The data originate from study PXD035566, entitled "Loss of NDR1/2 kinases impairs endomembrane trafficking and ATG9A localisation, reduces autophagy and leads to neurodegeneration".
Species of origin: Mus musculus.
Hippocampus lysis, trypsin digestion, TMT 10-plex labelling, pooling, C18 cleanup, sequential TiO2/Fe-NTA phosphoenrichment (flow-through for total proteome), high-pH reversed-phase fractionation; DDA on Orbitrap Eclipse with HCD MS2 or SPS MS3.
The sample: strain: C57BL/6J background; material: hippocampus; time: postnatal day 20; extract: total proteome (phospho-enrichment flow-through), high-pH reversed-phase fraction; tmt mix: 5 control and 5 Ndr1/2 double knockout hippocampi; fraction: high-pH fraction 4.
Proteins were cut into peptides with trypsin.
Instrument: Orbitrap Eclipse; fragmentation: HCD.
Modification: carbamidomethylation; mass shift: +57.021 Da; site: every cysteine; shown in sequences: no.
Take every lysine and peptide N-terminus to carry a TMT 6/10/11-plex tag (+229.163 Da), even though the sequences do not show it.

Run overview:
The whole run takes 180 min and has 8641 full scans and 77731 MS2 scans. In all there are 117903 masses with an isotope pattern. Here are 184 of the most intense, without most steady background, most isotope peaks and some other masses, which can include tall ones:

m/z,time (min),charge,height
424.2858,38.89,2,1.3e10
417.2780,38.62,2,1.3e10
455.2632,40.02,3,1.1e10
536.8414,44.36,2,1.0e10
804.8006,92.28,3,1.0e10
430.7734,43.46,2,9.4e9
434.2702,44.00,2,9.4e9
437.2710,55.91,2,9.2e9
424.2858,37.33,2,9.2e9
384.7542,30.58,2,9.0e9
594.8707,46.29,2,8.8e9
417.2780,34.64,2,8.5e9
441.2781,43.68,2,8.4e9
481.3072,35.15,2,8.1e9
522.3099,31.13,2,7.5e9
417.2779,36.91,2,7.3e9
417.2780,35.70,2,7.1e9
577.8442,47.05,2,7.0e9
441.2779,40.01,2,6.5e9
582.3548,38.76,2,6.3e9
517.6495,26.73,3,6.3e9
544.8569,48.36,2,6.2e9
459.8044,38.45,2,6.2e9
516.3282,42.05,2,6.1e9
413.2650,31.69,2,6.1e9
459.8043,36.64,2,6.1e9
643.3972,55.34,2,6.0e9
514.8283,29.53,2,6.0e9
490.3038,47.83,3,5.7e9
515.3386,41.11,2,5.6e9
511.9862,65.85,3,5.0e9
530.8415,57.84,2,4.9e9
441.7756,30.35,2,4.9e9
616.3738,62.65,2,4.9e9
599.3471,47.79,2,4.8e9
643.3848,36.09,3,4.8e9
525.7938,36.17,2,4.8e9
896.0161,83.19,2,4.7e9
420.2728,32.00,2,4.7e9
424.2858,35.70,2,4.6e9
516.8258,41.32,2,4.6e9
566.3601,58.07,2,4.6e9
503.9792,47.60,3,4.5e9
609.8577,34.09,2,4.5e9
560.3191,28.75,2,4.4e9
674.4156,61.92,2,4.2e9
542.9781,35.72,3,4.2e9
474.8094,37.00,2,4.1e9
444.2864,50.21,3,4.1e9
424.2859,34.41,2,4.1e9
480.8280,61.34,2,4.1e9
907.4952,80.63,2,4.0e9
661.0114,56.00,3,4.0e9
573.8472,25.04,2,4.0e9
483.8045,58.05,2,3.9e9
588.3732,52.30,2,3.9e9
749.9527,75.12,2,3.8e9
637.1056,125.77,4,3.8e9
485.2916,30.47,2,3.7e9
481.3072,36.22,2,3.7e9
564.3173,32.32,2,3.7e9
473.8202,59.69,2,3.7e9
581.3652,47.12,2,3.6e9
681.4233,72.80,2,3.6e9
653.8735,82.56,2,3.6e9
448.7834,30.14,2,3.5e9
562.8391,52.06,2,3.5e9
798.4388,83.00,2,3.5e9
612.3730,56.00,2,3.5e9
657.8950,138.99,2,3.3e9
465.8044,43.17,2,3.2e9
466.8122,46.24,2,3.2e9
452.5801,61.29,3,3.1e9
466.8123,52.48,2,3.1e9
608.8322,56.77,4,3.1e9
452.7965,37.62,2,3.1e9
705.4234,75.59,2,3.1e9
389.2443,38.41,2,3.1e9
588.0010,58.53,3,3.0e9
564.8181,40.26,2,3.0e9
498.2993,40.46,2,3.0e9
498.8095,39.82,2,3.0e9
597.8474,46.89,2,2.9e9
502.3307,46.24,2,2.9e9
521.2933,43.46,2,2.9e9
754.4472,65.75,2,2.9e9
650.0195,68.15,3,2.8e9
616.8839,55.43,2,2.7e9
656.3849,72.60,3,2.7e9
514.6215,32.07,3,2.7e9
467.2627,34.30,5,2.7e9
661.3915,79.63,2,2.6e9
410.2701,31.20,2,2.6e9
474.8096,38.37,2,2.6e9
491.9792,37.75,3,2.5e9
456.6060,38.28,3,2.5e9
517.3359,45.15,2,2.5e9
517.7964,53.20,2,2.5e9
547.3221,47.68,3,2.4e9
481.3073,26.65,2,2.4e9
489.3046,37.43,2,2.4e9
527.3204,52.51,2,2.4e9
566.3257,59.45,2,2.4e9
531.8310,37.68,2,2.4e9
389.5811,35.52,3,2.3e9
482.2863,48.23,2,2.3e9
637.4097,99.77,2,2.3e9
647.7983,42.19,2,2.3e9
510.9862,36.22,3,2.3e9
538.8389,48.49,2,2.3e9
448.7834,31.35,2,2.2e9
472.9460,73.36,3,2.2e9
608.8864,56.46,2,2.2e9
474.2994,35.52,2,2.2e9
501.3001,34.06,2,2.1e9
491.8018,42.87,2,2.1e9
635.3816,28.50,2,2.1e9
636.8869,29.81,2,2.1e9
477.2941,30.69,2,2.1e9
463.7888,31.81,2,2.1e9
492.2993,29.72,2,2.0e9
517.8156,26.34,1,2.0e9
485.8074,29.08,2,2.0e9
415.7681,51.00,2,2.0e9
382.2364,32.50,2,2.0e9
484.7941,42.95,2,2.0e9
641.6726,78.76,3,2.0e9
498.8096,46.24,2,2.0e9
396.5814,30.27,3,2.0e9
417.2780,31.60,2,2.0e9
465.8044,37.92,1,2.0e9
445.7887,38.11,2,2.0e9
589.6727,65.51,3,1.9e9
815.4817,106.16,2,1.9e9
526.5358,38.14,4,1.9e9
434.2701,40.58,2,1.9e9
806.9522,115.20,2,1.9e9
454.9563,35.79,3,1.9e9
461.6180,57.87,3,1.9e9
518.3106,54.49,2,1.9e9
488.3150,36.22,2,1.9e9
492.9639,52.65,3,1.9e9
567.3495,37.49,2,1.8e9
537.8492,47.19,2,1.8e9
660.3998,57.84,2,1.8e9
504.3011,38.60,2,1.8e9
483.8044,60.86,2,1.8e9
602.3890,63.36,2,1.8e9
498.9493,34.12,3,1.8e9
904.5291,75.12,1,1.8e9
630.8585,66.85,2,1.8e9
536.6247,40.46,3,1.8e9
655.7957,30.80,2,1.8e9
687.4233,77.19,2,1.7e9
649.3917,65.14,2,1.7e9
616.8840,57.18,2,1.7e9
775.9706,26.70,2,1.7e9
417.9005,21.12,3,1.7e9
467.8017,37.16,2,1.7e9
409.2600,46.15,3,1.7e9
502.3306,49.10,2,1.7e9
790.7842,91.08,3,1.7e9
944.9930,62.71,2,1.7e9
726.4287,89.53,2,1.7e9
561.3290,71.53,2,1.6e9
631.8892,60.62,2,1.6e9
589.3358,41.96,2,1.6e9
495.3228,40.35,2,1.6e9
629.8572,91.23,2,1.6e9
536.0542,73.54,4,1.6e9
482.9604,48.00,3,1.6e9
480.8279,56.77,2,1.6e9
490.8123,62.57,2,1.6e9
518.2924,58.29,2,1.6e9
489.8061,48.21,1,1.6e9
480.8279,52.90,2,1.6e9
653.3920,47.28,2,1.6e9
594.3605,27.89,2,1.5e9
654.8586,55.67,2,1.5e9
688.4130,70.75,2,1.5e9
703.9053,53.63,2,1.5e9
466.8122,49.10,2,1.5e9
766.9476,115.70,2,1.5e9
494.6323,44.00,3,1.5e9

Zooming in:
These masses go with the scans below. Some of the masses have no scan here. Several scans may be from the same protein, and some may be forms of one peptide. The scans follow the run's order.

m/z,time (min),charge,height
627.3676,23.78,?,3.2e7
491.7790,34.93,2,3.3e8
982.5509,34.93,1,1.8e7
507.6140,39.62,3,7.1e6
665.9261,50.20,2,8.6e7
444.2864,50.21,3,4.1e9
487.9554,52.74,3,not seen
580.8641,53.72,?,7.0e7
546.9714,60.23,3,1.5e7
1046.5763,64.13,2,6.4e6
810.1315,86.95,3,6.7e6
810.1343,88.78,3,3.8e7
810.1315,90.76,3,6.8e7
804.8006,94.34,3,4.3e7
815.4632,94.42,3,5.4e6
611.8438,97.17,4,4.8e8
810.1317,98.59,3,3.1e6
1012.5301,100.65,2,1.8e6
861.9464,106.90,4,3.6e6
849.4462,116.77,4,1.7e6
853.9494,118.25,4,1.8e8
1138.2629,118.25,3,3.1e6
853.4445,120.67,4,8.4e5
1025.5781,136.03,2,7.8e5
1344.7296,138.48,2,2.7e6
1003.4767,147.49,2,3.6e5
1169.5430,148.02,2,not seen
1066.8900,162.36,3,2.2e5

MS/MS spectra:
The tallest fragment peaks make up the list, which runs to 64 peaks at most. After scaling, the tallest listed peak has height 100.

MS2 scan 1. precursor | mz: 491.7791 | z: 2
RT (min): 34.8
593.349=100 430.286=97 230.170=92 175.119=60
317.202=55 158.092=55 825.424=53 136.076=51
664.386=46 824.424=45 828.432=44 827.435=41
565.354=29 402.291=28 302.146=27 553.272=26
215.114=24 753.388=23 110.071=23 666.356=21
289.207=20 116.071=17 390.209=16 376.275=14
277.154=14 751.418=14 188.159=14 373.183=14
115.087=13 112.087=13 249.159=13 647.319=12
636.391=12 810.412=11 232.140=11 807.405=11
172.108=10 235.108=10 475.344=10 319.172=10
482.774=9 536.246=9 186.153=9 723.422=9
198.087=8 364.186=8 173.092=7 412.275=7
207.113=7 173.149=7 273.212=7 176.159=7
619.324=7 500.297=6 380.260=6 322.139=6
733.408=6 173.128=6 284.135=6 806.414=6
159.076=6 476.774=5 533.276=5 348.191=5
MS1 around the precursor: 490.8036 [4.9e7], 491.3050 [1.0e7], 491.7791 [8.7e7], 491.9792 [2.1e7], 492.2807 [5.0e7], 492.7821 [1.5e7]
Leading candidate: SLYASGR, probability 99%
Protein: Actin, cytoplasmic 1 (Actb, P60710) (or a close relative)
Annotation:
- 112.087: Imm-R-NH3
- 136.076: Imm-Y
- 158.092: y_1-NH3
- 159.076: internal-AS
- 175.119: y_1
- 207.113: internal-YA-CO
- 215.114: y_2-NH3
- 230.170: intact tag
- 232.140: y_2
- 235.108: internal-YA
- 249.159: internal-LY-CO
- 277.154: internal-LY
- 289.207: a_1
- 302.146: y_3-NH3
- 317.202: b_1
- 319.172: y_3
- 322.139: internal-YAS
- 348.191: internal-LYA
- 373.183: y_4-NH3
- 390.209: y_4
- 402.291: a_2
- 412.275: b_2-H2O
- 430.286: b_2
- 482.774: precursor-H2O++
- 536.246: y_5-NH3
- 553.272: y_5
- 565.354: a_3
- 593.349: b_3
- 636.391: a_4
- 664.386: b_4
- 666.356: y_6
- 723.422: a_5
- 733.408: b_5-H2O
- 751.418: b_5

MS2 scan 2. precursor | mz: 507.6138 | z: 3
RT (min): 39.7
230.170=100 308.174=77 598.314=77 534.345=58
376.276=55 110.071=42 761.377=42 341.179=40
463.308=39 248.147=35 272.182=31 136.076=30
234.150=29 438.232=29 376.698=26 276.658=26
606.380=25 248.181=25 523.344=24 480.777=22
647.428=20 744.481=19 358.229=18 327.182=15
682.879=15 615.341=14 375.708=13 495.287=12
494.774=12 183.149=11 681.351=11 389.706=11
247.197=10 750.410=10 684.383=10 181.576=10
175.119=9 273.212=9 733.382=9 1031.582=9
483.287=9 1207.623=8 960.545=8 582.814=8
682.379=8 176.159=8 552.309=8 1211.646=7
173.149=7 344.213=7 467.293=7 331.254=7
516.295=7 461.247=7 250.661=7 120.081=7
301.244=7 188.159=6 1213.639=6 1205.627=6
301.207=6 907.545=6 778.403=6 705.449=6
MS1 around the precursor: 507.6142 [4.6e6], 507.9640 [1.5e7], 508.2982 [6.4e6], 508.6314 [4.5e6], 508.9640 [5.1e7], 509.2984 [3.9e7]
Leading candidate: AGHGEAVM(ox)FK, probability 99%
Protein: Protein-arginine deiminase type-2 (Padi2, Q08642)
Annotation:
- 110.071: Imm-H
- 120.081: Imm-F
- 230.170: intact tag
- 248.147: b_3++
- 273.212: a_1
- 276.658: b_4++
- 301.207: b_1
- 327.182: y_3-NH3++
- 341.179: b_5++
- 358.229: b_2
- 376.276: y_1
- 376.698: b_6++
- 467.293: a_3
- 495.287: b_3
- 523.344: y_2
- 552.309: b_4
- 606.380: y_3-CH4SO
- 681.351: b_5
- 705.449: y_4-CH4SO
Apparently also in the isolation window: NRDYPLASK, 3+, precursor 507.96. Ions: y_2 463.308, y_3 534.345, b_3 615.341, y_4 647.428, y_5 744.481, b_4 778.403, y_6 907.545

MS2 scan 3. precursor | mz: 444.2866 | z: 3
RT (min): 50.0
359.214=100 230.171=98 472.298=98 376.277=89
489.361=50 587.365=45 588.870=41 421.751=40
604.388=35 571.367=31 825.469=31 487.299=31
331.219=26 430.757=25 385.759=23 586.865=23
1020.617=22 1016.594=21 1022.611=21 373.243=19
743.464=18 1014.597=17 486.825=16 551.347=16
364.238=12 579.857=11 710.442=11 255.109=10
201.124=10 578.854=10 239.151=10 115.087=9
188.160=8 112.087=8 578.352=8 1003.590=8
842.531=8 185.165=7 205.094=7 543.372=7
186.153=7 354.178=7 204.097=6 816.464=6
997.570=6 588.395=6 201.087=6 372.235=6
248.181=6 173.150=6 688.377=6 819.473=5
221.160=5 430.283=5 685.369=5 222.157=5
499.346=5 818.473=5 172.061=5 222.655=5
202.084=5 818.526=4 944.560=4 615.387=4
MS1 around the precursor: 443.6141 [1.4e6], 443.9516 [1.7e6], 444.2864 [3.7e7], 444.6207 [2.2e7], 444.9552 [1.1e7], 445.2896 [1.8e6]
Leading candidate: EIVRDIK, probability 99%
Protein: Actin, cytoplasmic 1 (Actb, P60710) (or a close relative)
Annotation:
- 112.087: Imm-R-NH3
- 230.171: intact tag
- 331.219: a_1
- 359.214: b_1
- 364.238: b_4++
- 372.235: y_4-NH3++
- 376.277: y_1
- 421.751: b_5++
- 430.283: y_5++
- 472.298: b_2
- 486.825: y_6++
- 489.361: y_2
- 543.372: a_3
- 571.367: b_3
- 587.365: y_3-NH3
- 604.388: y_3
- 710.442: b_4-NH3
- 743.464: y_4-NH3
- 825.469: b_5-NH3
- 842.531: y_5-NH3

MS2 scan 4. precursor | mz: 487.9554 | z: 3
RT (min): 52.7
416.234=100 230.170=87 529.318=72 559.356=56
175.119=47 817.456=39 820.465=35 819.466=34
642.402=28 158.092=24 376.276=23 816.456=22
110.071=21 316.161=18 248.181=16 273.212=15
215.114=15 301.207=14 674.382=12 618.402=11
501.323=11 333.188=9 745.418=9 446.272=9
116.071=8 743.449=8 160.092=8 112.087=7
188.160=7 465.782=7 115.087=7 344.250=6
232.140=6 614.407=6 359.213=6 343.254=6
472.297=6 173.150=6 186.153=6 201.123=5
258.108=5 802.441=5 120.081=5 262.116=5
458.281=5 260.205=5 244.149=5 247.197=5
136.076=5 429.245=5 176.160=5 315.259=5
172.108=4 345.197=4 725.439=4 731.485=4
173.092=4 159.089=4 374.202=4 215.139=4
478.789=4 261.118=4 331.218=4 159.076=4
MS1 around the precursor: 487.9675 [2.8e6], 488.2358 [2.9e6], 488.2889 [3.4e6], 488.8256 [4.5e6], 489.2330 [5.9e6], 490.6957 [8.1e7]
Leading candidate: no peptide assigned
Several fragments fit a peptide of similar m/z: ADIITGR, 2+, precursor 487.79. Ions: y_1 175.119, y_2 232.140, y_3 333.188, b_2 416.234, y_4 446.272, b_3 529.318, y_5 559.356, b_4 642.402, y_6 674.382, b_5 743.449

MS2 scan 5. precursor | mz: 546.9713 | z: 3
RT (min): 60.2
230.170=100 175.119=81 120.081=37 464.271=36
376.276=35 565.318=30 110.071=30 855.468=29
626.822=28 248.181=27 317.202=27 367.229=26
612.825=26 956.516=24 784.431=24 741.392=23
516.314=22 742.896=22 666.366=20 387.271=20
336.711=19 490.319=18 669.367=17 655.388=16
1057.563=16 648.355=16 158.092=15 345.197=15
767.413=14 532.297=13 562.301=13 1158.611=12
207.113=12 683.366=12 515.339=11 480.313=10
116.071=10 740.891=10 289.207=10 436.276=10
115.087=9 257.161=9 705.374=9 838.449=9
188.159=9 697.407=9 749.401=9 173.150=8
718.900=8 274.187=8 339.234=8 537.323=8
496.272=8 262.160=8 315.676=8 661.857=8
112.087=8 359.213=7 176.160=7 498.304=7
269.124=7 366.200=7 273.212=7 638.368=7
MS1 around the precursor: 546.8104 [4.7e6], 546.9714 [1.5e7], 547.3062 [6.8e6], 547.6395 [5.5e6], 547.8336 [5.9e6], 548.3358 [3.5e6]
Leading candidate: SFTTTAEREIVR, probability 99%
Protein: Actin, cytoplasmic 1 (Actb, P60710) (or a close relative)
Annotation:
- 112.087: Imm-R-NH3
- 120.081: Imm-F
- 158.092: y_1-NH3
- 175.119: y_1
- 230.170: intact tag
- 257.161: y_2-NH3
- 274.187: y_2
- 289.207: a_1
- 317.202: b_1
- 336.711: y_5++
- 387.271: y_3
- 436.276: a_2
- 464.271: b_2
- 498.304: y_4-H2O
- 516.314: y_4
- 537.323: a_3
- 562.301: b_8++
- 565.318: b_3
- 626.822: b_9++
- 638.368: a_4
- 648.355: b_4-H2O
- 655.388: y_5-NH3
- 661.857: y_11++
- 666.366: b_4
- 683.366: b_10++
- 749.401: b_5-H2O
- 767.413: b_5
- 784.431: y_6-NH3
- 838.449: b_6
- 855.468: y_7-NH3
- 956.516: y_8-NH3
- 1057.563: y_9-NH3
- 1158.611: y_10-NH3

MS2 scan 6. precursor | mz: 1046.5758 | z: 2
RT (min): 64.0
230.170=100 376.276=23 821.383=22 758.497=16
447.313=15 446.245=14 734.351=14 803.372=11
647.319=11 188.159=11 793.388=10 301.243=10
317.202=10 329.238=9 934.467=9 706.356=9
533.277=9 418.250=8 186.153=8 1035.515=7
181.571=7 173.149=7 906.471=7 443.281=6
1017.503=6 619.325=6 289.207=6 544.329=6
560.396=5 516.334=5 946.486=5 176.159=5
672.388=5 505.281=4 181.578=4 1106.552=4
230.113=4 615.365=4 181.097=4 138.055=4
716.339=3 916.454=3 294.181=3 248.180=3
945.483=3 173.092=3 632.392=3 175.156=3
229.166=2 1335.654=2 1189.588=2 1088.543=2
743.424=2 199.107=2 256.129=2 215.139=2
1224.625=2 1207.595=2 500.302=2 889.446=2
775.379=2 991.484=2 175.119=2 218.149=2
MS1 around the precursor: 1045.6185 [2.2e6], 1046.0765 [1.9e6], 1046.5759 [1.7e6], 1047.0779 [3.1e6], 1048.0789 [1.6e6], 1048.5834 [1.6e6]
Leading candidate: none found
Several fragments fit a peptide of similar m/z: VNTAGASDTLSVNGQAK, 2+, precursor 1046.07. Ions: y_1 376.276, b_2 443.281, y_2 447.313, b_3 544.329, b_4 615.365, y_4 632.392, b_5 672.388, b_6 743.424, b_8 945.483

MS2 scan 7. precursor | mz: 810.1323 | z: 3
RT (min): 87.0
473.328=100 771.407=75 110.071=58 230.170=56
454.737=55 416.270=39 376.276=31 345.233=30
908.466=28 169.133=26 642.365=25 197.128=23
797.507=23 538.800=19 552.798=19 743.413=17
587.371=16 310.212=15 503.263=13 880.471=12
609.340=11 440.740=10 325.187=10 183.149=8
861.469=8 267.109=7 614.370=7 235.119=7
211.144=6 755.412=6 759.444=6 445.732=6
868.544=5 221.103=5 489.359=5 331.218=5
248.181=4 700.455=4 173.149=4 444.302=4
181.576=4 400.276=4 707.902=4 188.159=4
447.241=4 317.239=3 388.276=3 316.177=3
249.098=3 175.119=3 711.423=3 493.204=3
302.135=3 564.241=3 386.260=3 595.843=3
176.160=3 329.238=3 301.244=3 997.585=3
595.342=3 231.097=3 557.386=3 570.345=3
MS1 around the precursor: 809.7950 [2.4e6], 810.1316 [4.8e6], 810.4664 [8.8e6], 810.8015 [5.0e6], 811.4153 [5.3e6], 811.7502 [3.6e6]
Leading candidate: VAP(ox)EEHPVLLTEAPLNPK, probability 45%
Protein: Actin, cytoplasmic 1 (Actb, P60710) (or a close relative), if the peptide is right
Annotation:
- 110.071: Imm-H
- 169.133: internal-PV-CO
- 183.149: internal-PL-CO
- 197.128: internal-PV
- 211.144: internal-PL
- 230.170: intact tag
- 231.097: internal-TE
- 235.119: internal-HP
- 249.098: internal-EH-H2O
- 267.109: internal-EH
- 301.244: a_1
- 302.135: internal-TEA
- 310.212: internal-PVL
- 325.187: internal-PLN
- 329.238: b_1
- 376.276: y_1
- 400.276: b_2
- 445.732: b_6-H2O++
- 454.737: b_6++
- 473.328: y_2
- 493.204: internal-EEHP
- 503.263: b_7++
- 552.798: b_8++
- 570.345: y_3-NH3
- 587.371: y_3
- 609.340: b_9++
- 614.370: a_4
- 642.365: b_4
- 700.455: y_4
- 743.413: a_5
- 771.407: b_5
- 797.507: y_5
- 868.544: y_6
- 880.471: a_6
- 908.466: b_6
- 997.585: y_7

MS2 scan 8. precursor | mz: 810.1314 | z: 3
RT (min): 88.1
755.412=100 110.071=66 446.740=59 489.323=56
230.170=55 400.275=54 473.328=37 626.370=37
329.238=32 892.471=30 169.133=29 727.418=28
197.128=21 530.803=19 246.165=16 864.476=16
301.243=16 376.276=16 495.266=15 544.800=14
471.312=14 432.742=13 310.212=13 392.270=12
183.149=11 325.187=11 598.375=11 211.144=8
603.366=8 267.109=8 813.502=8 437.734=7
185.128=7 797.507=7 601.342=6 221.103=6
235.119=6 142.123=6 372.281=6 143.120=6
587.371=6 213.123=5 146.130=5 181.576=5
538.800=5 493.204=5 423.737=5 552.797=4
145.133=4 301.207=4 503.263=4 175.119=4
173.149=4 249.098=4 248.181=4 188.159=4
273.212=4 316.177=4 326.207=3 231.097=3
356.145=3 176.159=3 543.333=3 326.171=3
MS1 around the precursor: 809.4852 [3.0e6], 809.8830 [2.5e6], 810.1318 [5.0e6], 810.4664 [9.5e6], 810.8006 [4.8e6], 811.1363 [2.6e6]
Leading candidate: VAPEEHPVLLTEAPLNP(ox)K, probability 55%; else VAPEEHPVLLTEAP(ox)LNPK, probability 15%
Protein: Actin, cytoplasmic 1 (Actb, P60710) (or a close relative), if the peptide is right
Annotation, taking the likeliest candidate:
- 110.071: Imm-H
- 169.133: internal-PV-CO
- 183.149: internal-PL-CO
- 197.128: internal-PV
- 211.144: internal-PL
- 230.170: intact tag
- 231.097: internal-TE
- 235.119: internal-HP
- 249.098: internal-EH-H2O
- 267.109: internal-EH
- 301.243: a_1
- 310.212: internal-PVL
- 325.187: internal-PLN
- 329.238: b_1
- 356.145: internal-PEE
- 372.281: a_2
- 376.276: y_1
- 400.275: b_2
- 437.734: b_6-H2O++
- 446.740: b_6++
- 471.312: y_2-H2O
- 489.323: y_2
- 493.204: internal-PEEH
- 495.266: b_7++
- 544.800: b_8++
- 598.375: a_4
- 601.342: b_9++
- 603.366: y_3
- 626.370: b_4
- 727.418: a_5
- 755.412: b_5
- 813.502: y_5
- 864.476: a_6
- 892.471: b_6

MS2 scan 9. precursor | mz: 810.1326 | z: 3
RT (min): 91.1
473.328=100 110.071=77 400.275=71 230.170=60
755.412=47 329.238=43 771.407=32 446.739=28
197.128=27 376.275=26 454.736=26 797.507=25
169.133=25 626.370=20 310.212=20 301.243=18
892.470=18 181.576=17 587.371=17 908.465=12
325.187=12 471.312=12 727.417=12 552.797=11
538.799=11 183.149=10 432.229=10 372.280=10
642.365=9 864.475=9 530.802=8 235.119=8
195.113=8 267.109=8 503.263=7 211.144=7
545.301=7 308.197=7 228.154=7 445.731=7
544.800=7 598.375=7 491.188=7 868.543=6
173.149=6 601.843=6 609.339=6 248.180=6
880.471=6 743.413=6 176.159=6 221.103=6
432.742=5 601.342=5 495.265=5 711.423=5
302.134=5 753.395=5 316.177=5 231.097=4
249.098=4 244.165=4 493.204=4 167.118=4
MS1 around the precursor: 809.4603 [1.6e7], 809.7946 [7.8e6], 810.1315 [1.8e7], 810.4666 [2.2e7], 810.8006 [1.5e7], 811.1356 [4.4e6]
Leading candidate: VAPEEH(ox)PVLLTEAPLNPK, probability 30%; else VAPEEHP(ox)VLLTEAPLNPK, probability 25%; else VAP(ox)EEHPVLLTEAPLNPK, probability 15%
Protein: Actin, cytoplasmic 1 (Actb, P60710) (or a close relative), if the peptide is right
Annotation, taking the likeliest candidate:
- 110.071: Imm-H
- 169.133: internal-PV-CO
- 183.149: internal-PL-CO
- 197.128: internal-PV
- 211.144: internal-PL
- 230.170: intact tag
- 231.097: internal-TE
- 301.243: a_1
- 302.134: internal-TEA
- 310.212: internal-PVL
- 325.187: internal-PLN
- 329.238: b_1
- 372.280: a_2
- 376.275: y_1
- 400.275: b_2
- 445.731: b_6-H2O++
- 454.736: b_6++
- 473.328: y_2
- 503.263: b_7++
- 552.797: b_8++
- 587.371: y_3
- 598.375: a_4
- 609.339: b_9++
- 626.370: b_4
- 727.417: a_5
- 755.412: b_5
- 797.507: y_5
- 868.543: y_6
- 880.471: a_6
- 908.465: b_6

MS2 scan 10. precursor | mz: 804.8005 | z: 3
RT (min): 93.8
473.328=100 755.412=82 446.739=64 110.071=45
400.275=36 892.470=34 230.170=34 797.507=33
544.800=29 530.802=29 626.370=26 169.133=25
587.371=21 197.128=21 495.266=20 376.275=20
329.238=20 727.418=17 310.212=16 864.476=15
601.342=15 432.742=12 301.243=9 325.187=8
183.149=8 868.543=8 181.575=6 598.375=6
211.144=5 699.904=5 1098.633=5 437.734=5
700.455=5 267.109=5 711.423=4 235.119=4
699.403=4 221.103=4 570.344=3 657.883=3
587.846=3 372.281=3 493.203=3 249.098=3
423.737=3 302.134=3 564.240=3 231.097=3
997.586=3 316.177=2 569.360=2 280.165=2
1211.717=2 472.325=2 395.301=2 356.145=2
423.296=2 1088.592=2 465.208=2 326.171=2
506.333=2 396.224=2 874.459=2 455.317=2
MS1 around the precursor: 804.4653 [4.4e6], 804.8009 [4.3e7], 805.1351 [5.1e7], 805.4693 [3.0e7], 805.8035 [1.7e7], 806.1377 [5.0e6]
Leading candidate: VAPEEHPVLLTEAPLNPK, probability 99%
Protein: Actin, cytoplasmic 1 (Actb, P60710) (or a close relative)
Annotation:
- 110.071: Imm-H
- 169.133: internal-PV-CO
- 183.149: internal-PL-CO
- 197.128: internal-PV
- 211.144: internal-PL
- 230.170: intact tag
- 231.097: internal-TE
- 235.119: internal-HP
- 249.098: internal-EH-H2O
- 267.109: internal-EH
- 301.243: a_1
- 302.134: internal-TEA
- 310.212: internal-PVL
- 325.187: internal-PLN
- 329.238: b_1
- 356.145: internal-PEE
- 372.281: a_2
- 376.275: y_1
- 396.224: internal-APLN
- 400.275: b_2
- 423.296: internal-PVLL
- 437.734: b_6-H2O++
- 446.739: b_6++
- 455.317: y_2-H2O
- 473.328: y_2
- 493.203: internal-PEEH
- 495.266: b_7++
- 544.800: b_8++
- 569.360: y_3-H2O
- 570.344: y_3-NH3
- 587.371: y_3
- 598.375: a_4
- 601.342: b_9++
- 626.370: b_4
- 657.883: b_10++
- 699.403: b_11-H2O++
- 699.904: b_11-H2O++ 13C
- 700.455: y_4
- 727.418: a_5
- 755.412: b_5
- 797.507: y_5
- 864.476: a_6
- 868.543: y_6
- 874.459: b_6-H2O
- 892.470: b_6
- 997.586: y_7
- 1088.592: b_8
- 1098.633: y_8
- 1211.717: y_9

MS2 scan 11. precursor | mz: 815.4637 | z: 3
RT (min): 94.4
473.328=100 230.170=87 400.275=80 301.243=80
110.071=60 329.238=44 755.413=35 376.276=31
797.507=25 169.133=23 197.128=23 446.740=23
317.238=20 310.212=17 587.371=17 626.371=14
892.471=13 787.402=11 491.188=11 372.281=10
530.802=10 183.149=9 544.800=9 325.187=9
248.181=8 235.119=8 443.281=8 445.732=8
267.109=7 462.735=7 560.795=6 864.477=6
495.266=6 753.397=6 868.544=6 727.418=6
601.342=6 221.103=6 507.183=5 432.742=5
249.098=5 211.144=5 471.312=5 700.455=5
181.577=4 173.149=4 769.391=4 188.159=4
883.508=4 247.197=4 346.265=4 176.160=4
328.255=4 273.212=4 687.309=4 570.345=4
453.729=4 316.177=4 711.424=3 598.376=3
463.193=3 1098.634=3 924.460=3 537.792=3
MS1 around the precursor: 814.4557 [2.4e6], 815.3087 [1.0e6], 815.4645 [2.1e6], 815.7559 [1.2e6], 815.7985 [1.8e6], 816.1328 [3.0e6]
Leading candidate: VAPEEHPMLLTEAPLNPK, probability 90%
Protein: a variant or close relative of Actin, cytoplasmic 1 (Actb, P60710)
Annotation:
- 110.071: Imm-H
- 183.149: internal-PL-CO
- 211.144: internal-PL
- 230.170: intact tag
- 235.119: internal-HP
- 249.098: internal-EH-H2O
- 267.109: internal-EH
- 301.243: a_1
- 325.187: internal-PLN
- 329.238: b_1
- 372.281: a_2
- 376.276: y_1
- 400.275: b_2
- 446.740: b_6++
- 473.328: y_2
- 495.266: b_7++
- 570.345: y_3-NH3
- 587.371: y_3
- 598.376: a_4
- 626.371: b_4
- 700.455: y_4
- 727.418: a_5
- 755.413: b_5
- 797.507: y_5
- 864.477: a_6
- 868.544: y_6
- 892.471: b_6
- 1098.634: y_8

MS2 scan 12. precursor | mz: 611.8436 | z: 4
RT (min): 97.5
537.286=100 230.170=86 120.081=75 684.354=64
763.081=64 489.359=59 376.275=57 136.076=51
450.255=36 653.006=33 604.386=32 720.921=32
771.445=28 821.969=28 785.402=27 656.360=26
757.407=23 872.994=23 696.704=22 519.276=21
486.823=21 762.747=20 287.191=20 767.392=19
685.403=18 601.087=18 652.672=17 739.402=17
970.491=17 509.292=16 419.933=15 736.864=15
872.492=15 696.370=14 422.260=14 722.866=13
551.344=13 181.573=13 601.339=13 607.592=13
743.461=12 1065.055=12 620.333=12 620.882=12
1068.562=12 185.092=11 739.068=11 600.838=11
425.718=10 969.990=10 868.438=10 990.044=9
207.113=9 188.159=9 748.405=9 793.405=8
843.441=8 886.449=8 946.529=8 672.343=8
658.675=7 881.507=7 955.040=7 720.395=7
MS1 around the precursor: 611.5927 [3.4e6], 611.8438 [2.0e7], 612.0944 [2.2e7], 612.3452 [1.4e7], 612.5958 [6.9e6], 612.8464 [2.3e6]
Against scan 3, the neutral mass is about 1113.51 Da heavier. Recurring here: that scan's y_1, y_2, y_3 and y_6++.
Leading candidate: GYSFTTTAEREIVRDIK, probability 99%
Protein: Actin, cytoplasmic 1 (Actb, P60710) (or a close relative)
Annotation:
- 120.081: Imm-F
- 136.076: Imm-Y
- 230.170: intact tag
- 287.191: b_1
- 376.275: y_1
- 419.933: y_8+++
- 422.260: a_2
- 450.255: b_2
- 486.823: y_6++
- 489.359: y_2
- 509.292: a_3
- 519.276: b_3-H2O
- 537.286: b_3
- 551.344: y_7++
- 604.386: y_3
- 607.592: precursor-NH3++++
- 620.882: y_8-NH3++
- 652.672: b_15+++
- 653.006: b_15+++ 13C
- 656.360: a_4
- 672.343: b_10++
- 684.354: b_4
- 685.403: y_9-NH3++
- 720.921: y_10-NH3++
- 736.864: b_11++
- 743.461: y_4-NH3
- 757.407: a_5
- 767.392: b_5-H2O
- 771.445: y_11-NH3++
- 785.402: b_5
- 793.405: b_12++
- 821.969: y_12-NH3++
- 868.438: b_6-H2O
- 872.492: y_13-NH3++
- 872.994: y_13-NH3++ 13C
- 886.449: b_6
- 969.990: b_15-NH3++
- 970.491: b_15-NH3++ 13C

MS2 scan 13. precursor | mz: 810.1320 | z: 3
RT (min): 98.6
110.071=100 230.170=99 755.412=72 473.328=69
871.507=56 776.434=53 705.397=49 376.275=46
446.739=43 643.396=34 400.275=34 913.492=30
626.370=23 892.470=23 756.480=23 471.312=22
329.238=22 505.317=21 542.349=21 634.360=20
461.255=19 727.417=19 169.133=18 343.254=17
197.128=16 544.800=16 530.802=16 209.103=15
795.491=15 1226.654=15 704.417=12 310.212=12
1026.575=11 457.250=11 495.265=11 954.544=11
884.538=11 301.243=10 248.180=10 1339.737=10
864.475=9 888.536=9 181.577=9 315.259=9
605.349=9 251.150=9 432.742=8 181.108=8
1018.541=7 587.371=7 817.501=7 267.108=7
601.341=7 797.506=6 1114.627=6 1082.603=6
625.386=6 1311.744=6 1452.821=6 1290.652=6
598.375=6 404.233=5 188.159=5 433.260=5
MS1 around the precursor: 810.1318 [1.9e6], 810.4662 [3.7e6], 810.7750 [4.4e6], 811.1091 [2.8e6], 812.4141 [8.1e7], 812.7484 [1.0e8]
Against scan 10, the neutral mass is about 15.99 Da heavier. The peaks in common include scan 10's b_6, b_6++, b_7++, b_8++, b_9++, y_1, y_2 and y_3. Shifted by that mass: scan 10's y_6 to 884.538, y_8 to 1114.627.
Leading candidate: VAPEEHPVLLTEAP(ox)LNPK, probability 60%
Protein: Actin, cytoplasmic 1 (Actb, P60710) (or a close relative), if the peptide is right
Annotation:
- 110.071: Imm-H
- 230.170: intact tag
- 301.243: a_1
- 310.212: internal-PVL
- 329.238: b_1
- 376.275: y_1
- 400.275: b_2
- 446.739: b_6++
- 473.328: y_2
- 495.265: b_7++
- 544.800: b_8++
- 587.371: y_3
- 598.375: a_4
- 601.341: b_9++
- 605.349: y_9-H2O++
- 626.370: b_4
- 727.417: a_5
- 755.412: b_5
- 864.475: a_6
- 884.538: y_6
- 892.470: b_6
- 1018.541: b_17-NH3++
- 1114.627: y_8

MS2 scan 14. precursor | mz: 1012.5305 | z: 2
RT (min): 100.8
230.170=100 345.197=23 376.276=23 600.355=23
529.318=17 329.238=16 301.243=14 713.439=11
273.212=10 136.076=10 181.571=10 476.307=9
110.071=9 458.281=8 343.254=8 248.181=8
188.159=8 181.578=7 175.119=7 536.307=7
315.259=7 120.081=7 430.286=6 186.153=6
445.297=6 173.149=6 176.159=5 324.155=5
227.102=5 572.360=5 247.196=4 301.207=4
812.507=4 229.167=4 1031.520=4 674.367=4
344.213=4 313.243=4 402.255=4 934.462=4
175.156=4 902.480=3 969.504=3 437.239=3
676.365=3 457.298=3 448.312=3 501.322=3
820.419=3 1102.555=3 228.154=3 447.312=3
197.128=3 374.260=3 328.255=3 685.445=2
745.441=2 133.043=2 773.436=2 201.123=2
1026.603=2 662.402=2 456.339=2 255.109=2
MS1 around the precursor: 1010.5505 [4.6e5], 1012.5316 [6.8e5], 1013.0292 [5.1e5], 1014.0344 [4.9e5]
Leading candidate: DIAALVVDNGSGM(ox)CK, probability 99%
Protein: Actin, cytoplasmic 1 (Actb, P60710)
Annotation:
- 133.043: Imm-C(cam)
- 230.170: intact tag
- 345.197: b_1
- 376.276: y_1
- 430.286: a_2
- 458.281: b_2
- 501.322: a_3
- 529.318: b_3
- 536.307: y_2
- 572.360: a_4
- 600.355: b_4
- 676.365: y_4-CH4SO
- 685.445: a_5
- 713.439: b_5
- 812.507: b_6
- 820.419: y_6-CH4SO
- 934.462: y_7-CH4SO
- 1026.603: b_8

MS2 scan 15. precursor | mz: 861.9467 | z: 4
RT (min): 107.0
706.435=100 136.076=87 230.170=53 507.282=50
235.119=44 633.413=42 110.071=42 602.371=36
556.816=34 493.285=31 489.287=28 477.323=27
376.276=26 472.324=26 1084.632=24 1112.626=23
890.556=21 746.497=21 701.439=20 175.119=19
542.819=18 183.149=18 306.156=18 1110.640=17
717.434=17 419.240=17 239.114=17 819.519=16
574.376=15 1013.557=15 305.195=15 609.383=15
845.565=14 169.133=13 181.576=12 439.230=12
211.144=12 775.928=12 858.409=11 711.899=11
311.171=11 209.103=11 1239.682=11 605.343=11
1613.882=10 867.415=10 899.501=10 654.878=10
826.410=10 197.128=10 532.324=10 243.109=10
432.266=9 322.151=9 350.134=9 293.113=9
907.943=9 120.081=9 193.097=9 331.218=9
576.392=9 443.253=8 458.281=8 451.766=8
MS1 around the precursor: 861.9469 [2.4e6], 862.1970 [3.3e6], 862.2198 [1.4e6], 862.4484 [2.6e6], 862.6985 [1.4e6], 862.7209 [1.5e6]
Leading candidate: TTGIVM(ox)DSGDGVTH(ox)TVPIYEGYALPHAILR, probability 30%
Protein: Actin, cytoplasmic 1 (Actb, P60710) (or a close relative), if the peptide is right
Annotation:
- 110.071: Imm-H
- 136.076: Imm-Y
- 175.119: y_1
- 230.170: intact tag
- 305.195: y_5++
- 306.156: internal-PHA
- 331.218: b_1
- 350.134: internal-YEG
- 419.240: internal-ALPH
- 432.266: b_2
- 472.324: y_4
- 489.287: b_3
- 532.324: internal-PHAIL
- 574.376: a_4
- 602.371: b_4
- 609.383: y_5
- 701.439: b_5
- 706.435: y_6
- 819.519: y_7
- 858.409: b_15-H2O++
- 867.415: b_15++
- 890.556: y_8
- 899.501: b_7-CH4SO
- 907.943: b_16-H2O++
- 1110.640: y_10
- 1239.682: y_11

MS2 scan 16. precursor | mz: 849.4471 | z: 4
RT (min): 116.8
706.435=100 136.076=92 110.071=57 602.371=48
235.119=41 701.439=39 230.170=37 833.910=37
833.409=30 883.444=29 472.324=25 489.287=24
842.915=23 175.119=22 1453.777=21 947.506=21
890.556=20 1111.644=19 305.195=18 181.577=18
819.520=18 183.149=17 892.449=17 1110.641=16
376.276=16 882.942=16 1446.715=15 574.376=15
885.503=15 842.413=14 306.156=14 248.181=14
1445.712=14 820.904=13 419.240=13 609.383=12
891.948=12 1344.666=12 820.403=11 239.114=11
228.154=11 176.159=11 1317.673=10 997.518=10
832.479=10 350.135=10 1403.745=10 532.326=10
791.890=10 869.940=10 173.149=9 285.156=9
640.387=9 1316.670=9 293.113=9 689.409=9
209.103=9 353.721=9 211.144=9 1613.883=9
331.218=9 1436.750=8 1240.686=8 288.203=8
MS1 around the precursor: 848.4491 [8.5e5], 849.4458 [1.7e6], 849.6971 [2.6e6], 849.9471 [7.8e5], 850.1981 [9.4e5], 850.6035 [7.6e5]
Leading candidate: TTGIVMDSGD(-h2o)GVTHTVPIYEGYALPHAILR, probability 55%; else TTGIVMDS(-h2o)GDGVTHTVPIYEGYALPHAILR, probability 20%
Protein: Actin, cytoplasmic 1 (Actb, P60710) (or a close relative), if the peptide is right
Annotation, taking the likeliest candidate:
- 110.071: Imm-H
- 136.076: Imm-Y
- 175.119: y_1
- 183.149: internal-PI-CO
- 209.103: internal-HA
- 211.144: internal-PI
- 228.154: y_4-NH3++
- 230.170: intact tag
- 235.119: internal-PH
- 239.114: internal-TH
- 288.203: y_2
- 293.113: internal-YE
- 305.195: y_5++
- 306.156: internal-PHA
- 331.218: b_1
- 350.135: internal-YEG
- 353.721: y_6++
- 419.240: internal-ALPH
- 472.324: y_4
- 489.287: b_3
- 532.326: internal-PHAIL
- 574.376: a_4
- 602.371: b_4
- 609.383: y_5
- 689.409: y_6-NH3
- 701.439: b_5
- 706.435: y_6
- 791.890: b_14++
- 819.520: y_7
- 832.479: b_6
- 833.409: b_15-H2O++
- 833.910: b_15-H2O++ 13C
- 842.413: b_15++
- 842.915: b_15++ 13C
- 882.942: b_16-H2O++
- 883.444: b_16-H2O++ 13C
- 890.556: y_8
- 891.948: b_16++
- 892.449: b_16++ 13C
- 947.506: b_7
- 1110.641: y_10
- 1111.644: y_10 13C
- 1316.670: a_12
- 1317.673: a_12 13C
- 1344.666: b_12
- 1445.712: b_13
- 1446.715: b_13 13C

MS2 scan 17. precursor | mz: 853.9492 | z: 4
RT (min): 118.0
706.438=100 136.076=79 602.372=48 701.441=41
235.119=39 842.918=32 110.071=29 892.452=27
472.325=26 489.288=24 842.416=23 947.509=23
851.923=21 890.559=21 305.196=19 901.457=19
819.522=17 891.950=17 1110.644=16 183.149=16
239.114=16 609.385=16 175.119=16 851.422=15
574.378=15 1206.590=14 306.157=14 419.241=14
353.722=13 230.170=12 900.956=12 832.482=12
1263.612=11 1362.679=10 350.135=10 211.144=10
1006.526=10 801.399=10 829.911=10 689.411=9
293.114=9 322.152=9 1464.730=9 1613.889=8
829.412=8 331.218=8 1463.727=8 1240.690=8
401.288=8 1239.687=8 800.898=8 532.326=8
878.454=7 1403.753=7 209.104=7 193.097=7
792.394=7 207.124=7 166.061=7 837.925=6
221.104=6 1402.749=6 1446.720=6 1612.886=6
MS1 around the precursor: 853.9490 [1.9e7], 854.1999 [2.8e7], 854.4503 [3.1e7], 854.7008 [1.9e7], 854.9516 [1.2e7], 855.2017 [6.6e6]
Leading candidate: TTGIVMDSGDGVTHTVPIYEGYALPHAILR, probability 99%
Protein: Actin, cytoplasmic 1 (Actb, P60710) (or a close relative)
Annotation:
- 110.071: Imm-H
- 136.076: Imm-Y
- 175.119: y_1
- 183.149: internal-PI-CO
- 207.124: internal-PH-CO
- 209.104: internal-HA
- 211.144: internal-PI
- 221.104: internal-TH-H2O
- 230.170: intact tag
- 235.119: internal-PH
- 239.114: internal-TH
- 293.114: internal-YE
- 305.196: y_5++
- 306.157: internal-PHA
- 331.218: b_1
- 350.135: internal-YEG
- 353.722: y_6++
- 401.288: y_3
- 419.241: internal-ALPH
- 472.325: y_4
- 489.288: b_3
- 532.326: internal-PHAIL
- 574.378: a_4
- 602.372: b_4
- 609.385: y_5
- 689.411: y_6-NH3
- 701.441: b_5
- 706.438: y_6
- 800.898: b_14++
- 801.399: b_14++ 13C
- 819.522: y_7
- 832.482: b_6
- 842.416: b_15-H2O++
- 842.918: b_15-H2O++ 13C
- 851.422: b_15++
- 851.923: b_15++ 13C
- 890.559: y_8
- 891.950: b_16-H2O++
- 892.452: b_16-H2O++ 13C
- 900.956: b_16++
- 901.457: b_16++ 13C
- 947.509: b_7
- 1110.644: y_10
- 1206.590: b_10
- 1239.687: y_11
- 1240.690: y_11 13C
- 1263.612: b_11
- 1362.679: b_12
- 1402.749: y_12
- 1403.753: y_12 13C
- 1463.727: b_13
- 1464.730: b_13 13C
- 1612.886: y_14
- 1613.889: y_14 13C

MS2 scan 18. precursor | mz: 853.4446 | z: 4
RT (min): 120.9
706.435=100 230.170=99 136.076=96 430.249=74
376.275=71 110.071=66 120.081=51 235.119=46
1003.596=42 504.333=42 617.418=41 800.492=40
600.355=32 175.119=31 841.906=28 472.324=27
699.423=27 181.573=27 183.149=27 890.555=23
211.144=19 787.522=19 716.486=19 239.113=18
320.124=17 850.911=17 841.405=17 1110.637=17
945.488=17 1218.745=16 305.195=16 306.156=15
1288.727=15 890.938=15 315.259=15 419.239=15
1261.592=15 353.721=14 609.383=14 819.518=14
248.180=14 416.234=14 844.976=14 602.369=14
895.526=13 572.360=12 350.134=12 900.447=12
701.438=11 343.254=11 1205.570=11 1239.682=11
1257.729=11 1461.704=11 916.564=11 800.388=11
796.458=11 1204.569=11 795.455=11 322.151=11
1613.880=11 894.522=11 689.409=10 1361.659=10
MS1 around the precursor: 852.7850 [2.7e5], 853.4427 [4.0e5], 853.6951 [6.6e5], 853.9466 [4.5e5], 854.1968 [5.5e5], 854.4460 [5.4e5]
Leading candidate: TTGIVM(ox)D(-h2o)SGDGVTHTVPIYEGYALPHAILR, probability 35%
Protein: Actin, cytoplasmic 1 (Actb, P60710) (or a close relative), if the peptide is right
Annotation:
- 110.071: Imm-H
- 136.076: Imm-Y
- 175.119: y_1
- 230.170: intact tag
- 305.195: y_5++
- 306.156: internal-PHA
- 350.134: internal-YEG
- 353.721: y_6++
- 419.239: internal-ALPH
- 472.324: y_4
- 602.369: b_4
- 609.383: y_5
- 689.409: y_6-NH3
- 701.438: b_5
- 706.435: y_6
- 819.518: y_7
- 841.405: b_15-H2O++
- 841.906: b_15-H2O++ 13C
- 890.555: y_8
- 890.938: b_16-H2O++
- 945.488: b_7
- 1110.637: y_10
- 1204.569: b_10
- 1205.570: b_10 13C
- 1239.682: y_11
- 1261.592: b_11
- 1461.704: b_13

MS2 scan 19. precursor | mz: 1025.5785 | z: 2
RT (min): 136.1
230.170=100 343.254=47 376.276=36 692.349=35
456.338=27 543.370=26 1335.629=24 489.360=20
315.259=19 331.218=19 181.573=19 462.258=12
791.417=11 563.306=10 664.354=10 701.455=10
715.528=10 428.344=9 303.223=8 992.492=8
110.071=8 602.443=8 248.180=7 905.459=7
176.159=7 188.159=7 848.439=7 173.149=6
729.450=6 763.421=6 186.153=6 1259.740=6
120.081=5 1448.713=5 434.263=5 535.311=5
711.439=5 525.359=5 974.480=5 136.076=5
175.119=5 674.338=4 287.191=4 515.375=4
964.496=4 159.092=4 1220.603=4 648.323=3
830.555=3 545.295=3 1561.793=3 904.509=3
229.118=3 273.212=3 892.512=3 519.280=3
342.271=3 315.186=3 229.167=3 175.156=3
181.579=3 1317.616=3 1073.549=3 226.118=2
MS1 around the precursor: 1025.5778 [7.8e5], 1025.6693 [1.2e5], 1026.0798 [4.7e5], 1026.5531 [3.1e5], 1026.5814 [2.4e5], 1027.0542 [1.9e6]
Leading candidate: TMTEVGGSVEDLILK, probability 99%
Protein: Cathepsin D (Ctsd, P18242)
Annotation:
- 229.118: internal-EV
- 230.170: intact tag
- 303.223: a_1
- 331.218: b_1
- 376.276: y_1
- 434.263: a_2
- 462.258: b_2
- 489.360: y_2
- 535.311: a_3
- 545.295: b_3-H2O
- 563.306: b_3
- 602.443: y_3
- 664.354: a_4
- 674.338: b_4-H2O
- 692.349: b_4
- 715.528: y_4
- 763.421: a_5
- 791.417: b_5
- 830.555: y_5
- 848.439: b_6
- 905.459: b_7
- 964.496: a_8
- 974.480: b_8-H2O
- 992.492: b_8
- 1073.549: b_9-H2O
- 1220.603: b_10
- 1259.740: y_10
- 1317.616: b_11-H2O
- 1335.629: b_11
- 1448.713: b_12
- 1561.793: b_13

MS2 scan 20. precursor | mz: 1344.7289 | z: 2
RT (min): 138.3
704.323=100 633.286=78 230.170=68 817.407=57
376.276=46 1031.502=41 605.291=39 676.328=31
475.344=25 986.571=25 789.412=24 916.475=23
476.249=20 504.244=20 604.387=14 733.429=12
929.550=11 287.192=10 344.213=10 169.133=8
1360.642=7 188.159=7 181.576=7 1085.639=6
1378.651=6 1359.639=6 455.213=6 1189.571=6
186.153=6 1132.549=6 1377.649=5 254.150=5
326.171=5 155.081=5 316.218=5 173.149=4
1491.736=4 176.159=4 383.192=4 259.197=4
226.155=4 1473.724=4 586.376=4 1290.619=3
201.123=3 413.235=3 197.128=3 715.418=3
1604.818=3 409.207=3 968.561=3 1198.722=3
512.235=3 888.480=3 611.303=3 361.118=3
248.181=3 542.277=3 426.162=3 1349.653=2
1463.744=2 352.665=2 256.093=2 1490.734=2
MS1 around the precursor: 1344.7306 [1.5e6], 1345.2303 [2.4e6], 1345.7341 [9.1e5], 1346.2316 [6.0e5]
Leading candidate: GGCEAIVDTGTSLLVGPVEEVK, probability 99%
Protein: Cathepsin D (Ctsd, P18242)
Annotation:
- 155.081: internal-GP
- 169.133: internal-PV-CO
- 197.128: internal-PV
- 201.123: internal-SL
- 230.170: intact tag
- 254.150: internal-VGP
- 259.197: a_1
- 287.192: b_1
- 316.218: a_2
- 326.171: internal-PVE
- 344.213: b_2
- 361.118: internal-CEA
- 376.276: y_1
- 383.192: internal-GPVE
- 455.213: internal-PVEE
- 475.344: y_2
- 476.249: a_3
- 504.244: b_3
- 586.376: y_3-H2O
- 604.387: y_3
- 605.291: a_4
- 633.286: b_4
- 676.328: a_5
- 704.323: b_5
- 715.418: y_4-H2O
- 733.429: y_4
- 789.412: a_6
- 817.407: b_6
- 888.480: a_7
- 916.475: b_7
- 929.550: y_6
- 968.561: y_7-H2O
- 986.571: y_7
- 1031.502: b_8
- 1085.639: y_8
- 1132.549: b_9
- 1189.571: b_10
- 1198.722: y_9
- 1290.619: b_11
- 1349.653: a_12
- 1359.639: b_12-H2O
- 1360.642: b_12-H2O 13C
- 1377.649: b_12
- 1378.651: b_12 13C
- 1490.734: b_13
- 1491.736: b_13 13C

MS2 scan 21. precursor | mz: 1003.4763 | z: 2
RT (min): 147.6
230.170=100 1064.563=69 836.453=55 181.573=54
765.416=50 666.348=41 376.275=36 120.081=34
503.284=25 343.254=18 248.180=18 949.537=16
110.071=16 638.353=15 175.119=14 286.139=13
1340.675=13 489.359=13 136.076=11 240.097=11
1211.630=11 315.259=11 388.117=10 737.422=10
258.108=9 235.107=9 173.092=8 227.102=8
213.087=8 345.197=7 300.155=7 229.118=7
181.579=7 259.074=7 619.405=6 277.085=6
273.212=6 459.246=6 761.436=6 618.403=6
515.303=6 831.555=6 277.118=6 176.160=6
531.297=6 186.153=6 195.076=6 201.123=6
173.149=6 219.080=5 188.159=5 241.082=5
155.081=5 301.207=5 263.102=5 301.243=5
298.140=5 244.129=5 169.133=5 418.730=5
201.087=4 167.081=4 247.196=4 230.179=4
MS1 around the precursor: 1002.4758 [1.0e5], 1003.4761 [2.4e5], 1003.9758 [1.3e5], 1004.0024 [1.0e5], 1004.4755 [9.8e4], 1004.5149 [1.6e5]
Leading candidate: LCYVALDFEQEM(ox)ATA, probability 99%
Protein: Actin, cytoplasmic 1 (Actb, P60710) (or a close relative)
Annotation:
- 120.081: Imm-F
- 136.076: Imm-Y
- 173.092: y_2-H2O
- 201.123: internal-LD-CO
- 219.080: internal-M(ox)A
- 229.118: internal-LD
- 230.170: intact tag
- 235.107: internal-DF-CO
- 240.097: internal-EQ-H2O
- 244.129: y_3-H2O
- 258.108: internal-EQ
- 259.074: internal-EM(ox)-H2O
- 263.102: internal-DF
- 277.085: internal-EM(ox)
- 277.118: internal-FE
- 300.155: internal-ALD
- 315.259: a_1
- 343.254: b_1
- 503.284: b_2
- 638.353: a_3
- 666.348: b_3
- 737.422: a_4
- 765.416: b_4
- 836.453: b_5
- 949.537: b_6
- 1064.563: b_7
- 1211.630: b_8
- 1340.675: b_9

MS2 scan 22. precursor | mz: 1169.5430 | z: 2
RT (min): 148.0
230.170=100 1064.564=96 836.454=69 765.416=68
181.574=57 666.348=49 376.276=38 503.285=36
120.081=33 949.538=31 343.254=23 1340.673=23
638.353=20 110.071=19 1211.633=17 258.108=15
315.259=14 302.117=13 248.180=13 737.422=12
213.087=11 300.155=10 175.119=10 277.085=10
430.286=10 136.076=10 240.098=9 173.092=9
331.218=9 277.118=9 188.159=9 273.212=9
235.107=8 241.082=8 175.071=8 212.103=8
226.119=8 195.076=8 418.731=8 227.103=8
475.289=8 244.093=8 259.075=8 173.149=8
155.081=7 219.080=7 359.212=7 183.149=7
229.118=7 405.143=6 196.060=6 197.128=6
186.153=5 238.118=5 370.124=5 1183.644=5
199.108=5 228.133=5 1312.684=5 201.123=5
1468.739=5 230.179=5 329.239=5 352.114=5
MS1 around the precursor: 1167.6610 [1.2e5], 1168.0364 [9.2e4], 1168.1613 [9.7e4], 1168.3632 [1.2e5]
Compared with scan 21, the neutral mass is about 332.13 Da heavier. Shared peaks include scan 21's b_2, b_3, b_4, b_5, b_6, b_7, b_8 and b_9.
Leading candidate: LCYVALDFEQEM(ox)ATAASSS, probability 99%
Protein: Actin, cytoplasmic 1 (Actb, P60710) (or a close relative)
Annotation:
- 120.081: Imm-F
- 136.076: Imm-Y
- 155.081: internal-AT-H2O
- 173.092: internal-AT
- 175.071: y_2-H2O
- 201.123: internal-LD-CO
- 219.080: internal-M(ox)A
- 229.118: internal-LD
- 230.170: intact tag
- 240.098: internal-EQ-H2O
- 258.108: internal-EQ
- 259.075: internal-EM(ox)-H2O
- 277.085: internal-EM(ox)
- 277.118: internal-FE
- 300.155: internal-ALD
- 315.259: a_1
- 343.254: b_1
- 405.143: internal-QEM(ox)
- 475.289: a_2
- 503.285: b_2
- 638.353: a_3
- 666.348: b_3
- 737.422: a_4
- 765.416: b_4
- 836.454: b_5
- 949.538: b_6
- 1064.564: b_7
- 1183.644: a_8
- 1211.633: b_8
- 1312.684: a_9
- 1340.673: b_9
- 1468.739: b_10

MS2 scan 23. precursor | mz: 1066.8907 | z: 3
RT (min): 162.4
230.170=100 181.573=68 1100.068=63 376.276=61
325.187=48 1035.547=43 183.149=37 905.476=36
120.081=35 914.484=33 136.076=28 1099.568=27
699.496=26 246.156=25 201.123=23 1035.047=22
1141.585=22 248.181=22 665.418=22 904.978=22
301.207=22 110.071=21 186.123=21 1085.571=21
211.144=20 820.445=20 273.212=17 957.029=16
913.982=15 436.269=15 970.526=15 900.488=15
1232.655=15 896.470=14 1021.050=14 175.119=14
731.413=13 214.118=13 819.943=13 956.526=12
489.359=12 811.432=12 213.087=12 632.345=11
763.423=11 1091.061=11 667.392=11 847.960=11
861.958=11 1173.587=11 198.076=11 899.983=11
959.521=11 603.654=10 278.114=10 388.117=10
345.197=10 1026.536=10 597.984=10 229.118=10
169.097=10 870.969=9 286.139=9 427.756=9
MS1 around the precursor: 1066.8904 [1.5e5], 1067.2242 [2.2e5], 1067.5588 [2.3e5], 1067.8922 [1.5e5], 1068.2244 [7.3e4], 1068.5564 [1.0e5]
Leading candidate: RTLRDIETFYNTSIEEM(ox)PLNVADLI, probability 90%
Protein: Eukaryotic initiation factor 4A-I (Eif4a1, P60843)
Annotation:
- 120.081: Imm-F
- 136.076: Imm-Y
- 230.170: intact tag
- 286.139: internal-VAD
- 325.187: internal-PLN
- 427.756: b_5-NH3++
- 436.269: b_5++
- 811.432: b_11-NH3++
- 819.943: b_11++
- 820.445: b_11++ 13C
- 861.958: b_12-NH3++
- 904.978: b_13-H2O++
- 905.476: b_13-NH3++
- 913.982: b_13++
- 914.484: b_13++ 13C
- 970.526: b_14++
- 1026.536: b_15-NH3++
- 1035.047: b_15++
- 1035.547: b_15++ 13C
- 1091.061: b_16-NH3++
- 1099.568: b_16++
- 1100.068: b_16++ 13C

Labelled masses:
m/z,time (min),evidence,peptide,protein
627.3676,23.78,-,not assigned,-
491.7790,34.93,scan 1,SLYASGR,Actb (or a close relative)
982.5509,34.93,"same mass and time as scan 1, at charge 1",SLYASGR,Actb (or a close relative)
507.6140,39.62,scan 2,AGHGEAVM(ox)FK,Padi2
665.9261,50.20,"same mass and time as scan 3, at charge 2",EIVRDIK,Actb (or a close relative)
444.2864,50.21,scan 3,EIVRDIK,Actb (or a close relative)
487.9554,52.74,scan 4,not assigned,-
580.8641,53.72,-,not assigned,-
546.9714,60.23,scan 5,SFTTTAEREIVR,Actb (or a close relative)
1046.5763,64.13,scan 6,not assigned,-
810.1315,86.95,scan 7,VAP(ox)EEHPVLLTEAPLNPK (only a guess),"Actb (or a close relative), if the peptide is right"
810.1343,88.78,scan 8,VAPEEHPVLLTEAPLNP(ox)K (uncertain),"Actb (or a close relative), if the peptide is right"
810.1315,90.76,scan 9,VAPEEH(ox)PVLLTEAPLNPK (only a guess),"Actb (or a close relative), if the peptide is right"
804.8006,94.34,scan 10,VAPEEHPVLLTEAPLNPK,Actb (or a close relative)
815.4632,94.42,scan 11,VAPEEHPMLLTEAPLNPK,a variant or close relative of Actb
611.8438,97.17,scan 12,GYSFTTTAEREIVRDIK,Actb (or a close relative)
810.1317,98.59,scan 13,VAPEEHPVLLTEAP(ox)LNPK (uncertain),"Actb (or a close relative), if the peptide is right"
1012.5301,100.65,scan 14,DIAALVVDNGSGM(ox)CK,Actb
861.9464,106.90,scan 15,TTGIVM(ox)DSGDGVTH(ox)TVPIYEGYALPHAILR (only a guess),"Actb (or a close relative), if the peptide is right"
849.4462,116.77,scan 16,TTGIVMDSGD(-h2o)GVTHTVPIYEGYALPHAILR (uncertain),"Actb (or a close relative), if the peptide is right"
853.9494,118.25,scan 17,TTGIVMDSGDGVTHTVPIYEGYALPHAILR,Actb (or a close relative)
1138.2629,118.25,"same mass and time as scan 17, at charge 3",TTGIVMDSGDGVTHTVPIYEGYALPHAILR,Actb (or a close relative)
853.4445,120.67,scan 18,TTGIVM(ox)D(-h2o)SGDGVTHTVPIYEGYALPHAILR (only a guess),"Actb (or a close relative), if the peptide is right"
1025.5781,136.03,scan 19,TMTEVGGSVEDLILK,Ctsd
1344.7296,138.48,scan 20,GGCEAIVDTGTSLLVGPVEEVK,Ctsd
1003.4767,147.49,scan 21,LCYVALDFEQEM(ox)ATA,Actb (or a close relative)
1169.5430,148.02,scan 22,LCYVALDFEQEM(ox)ATAASSS,Actb (or a close relative)
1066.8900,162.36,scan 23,RTLRDIETFYNTSIEEM(ox)PLNVADLI,Eif4a1

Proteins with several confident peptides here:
- Scans 1, 3, 5, 10, 11, 12, 14, 17, 21 and 22: 10 peptides of Actin, cytoplasmic 1 (Actb, P60710) or of its close relatives. Scans 7, 8, 9, 13, 15, 16 and 18 may belong here too.
- Scans 19 and 20: 2 peptides of Cathepsin D (Ctsd, P18242). These scans cover residues 35-49 and 286-307 of its 410 residues.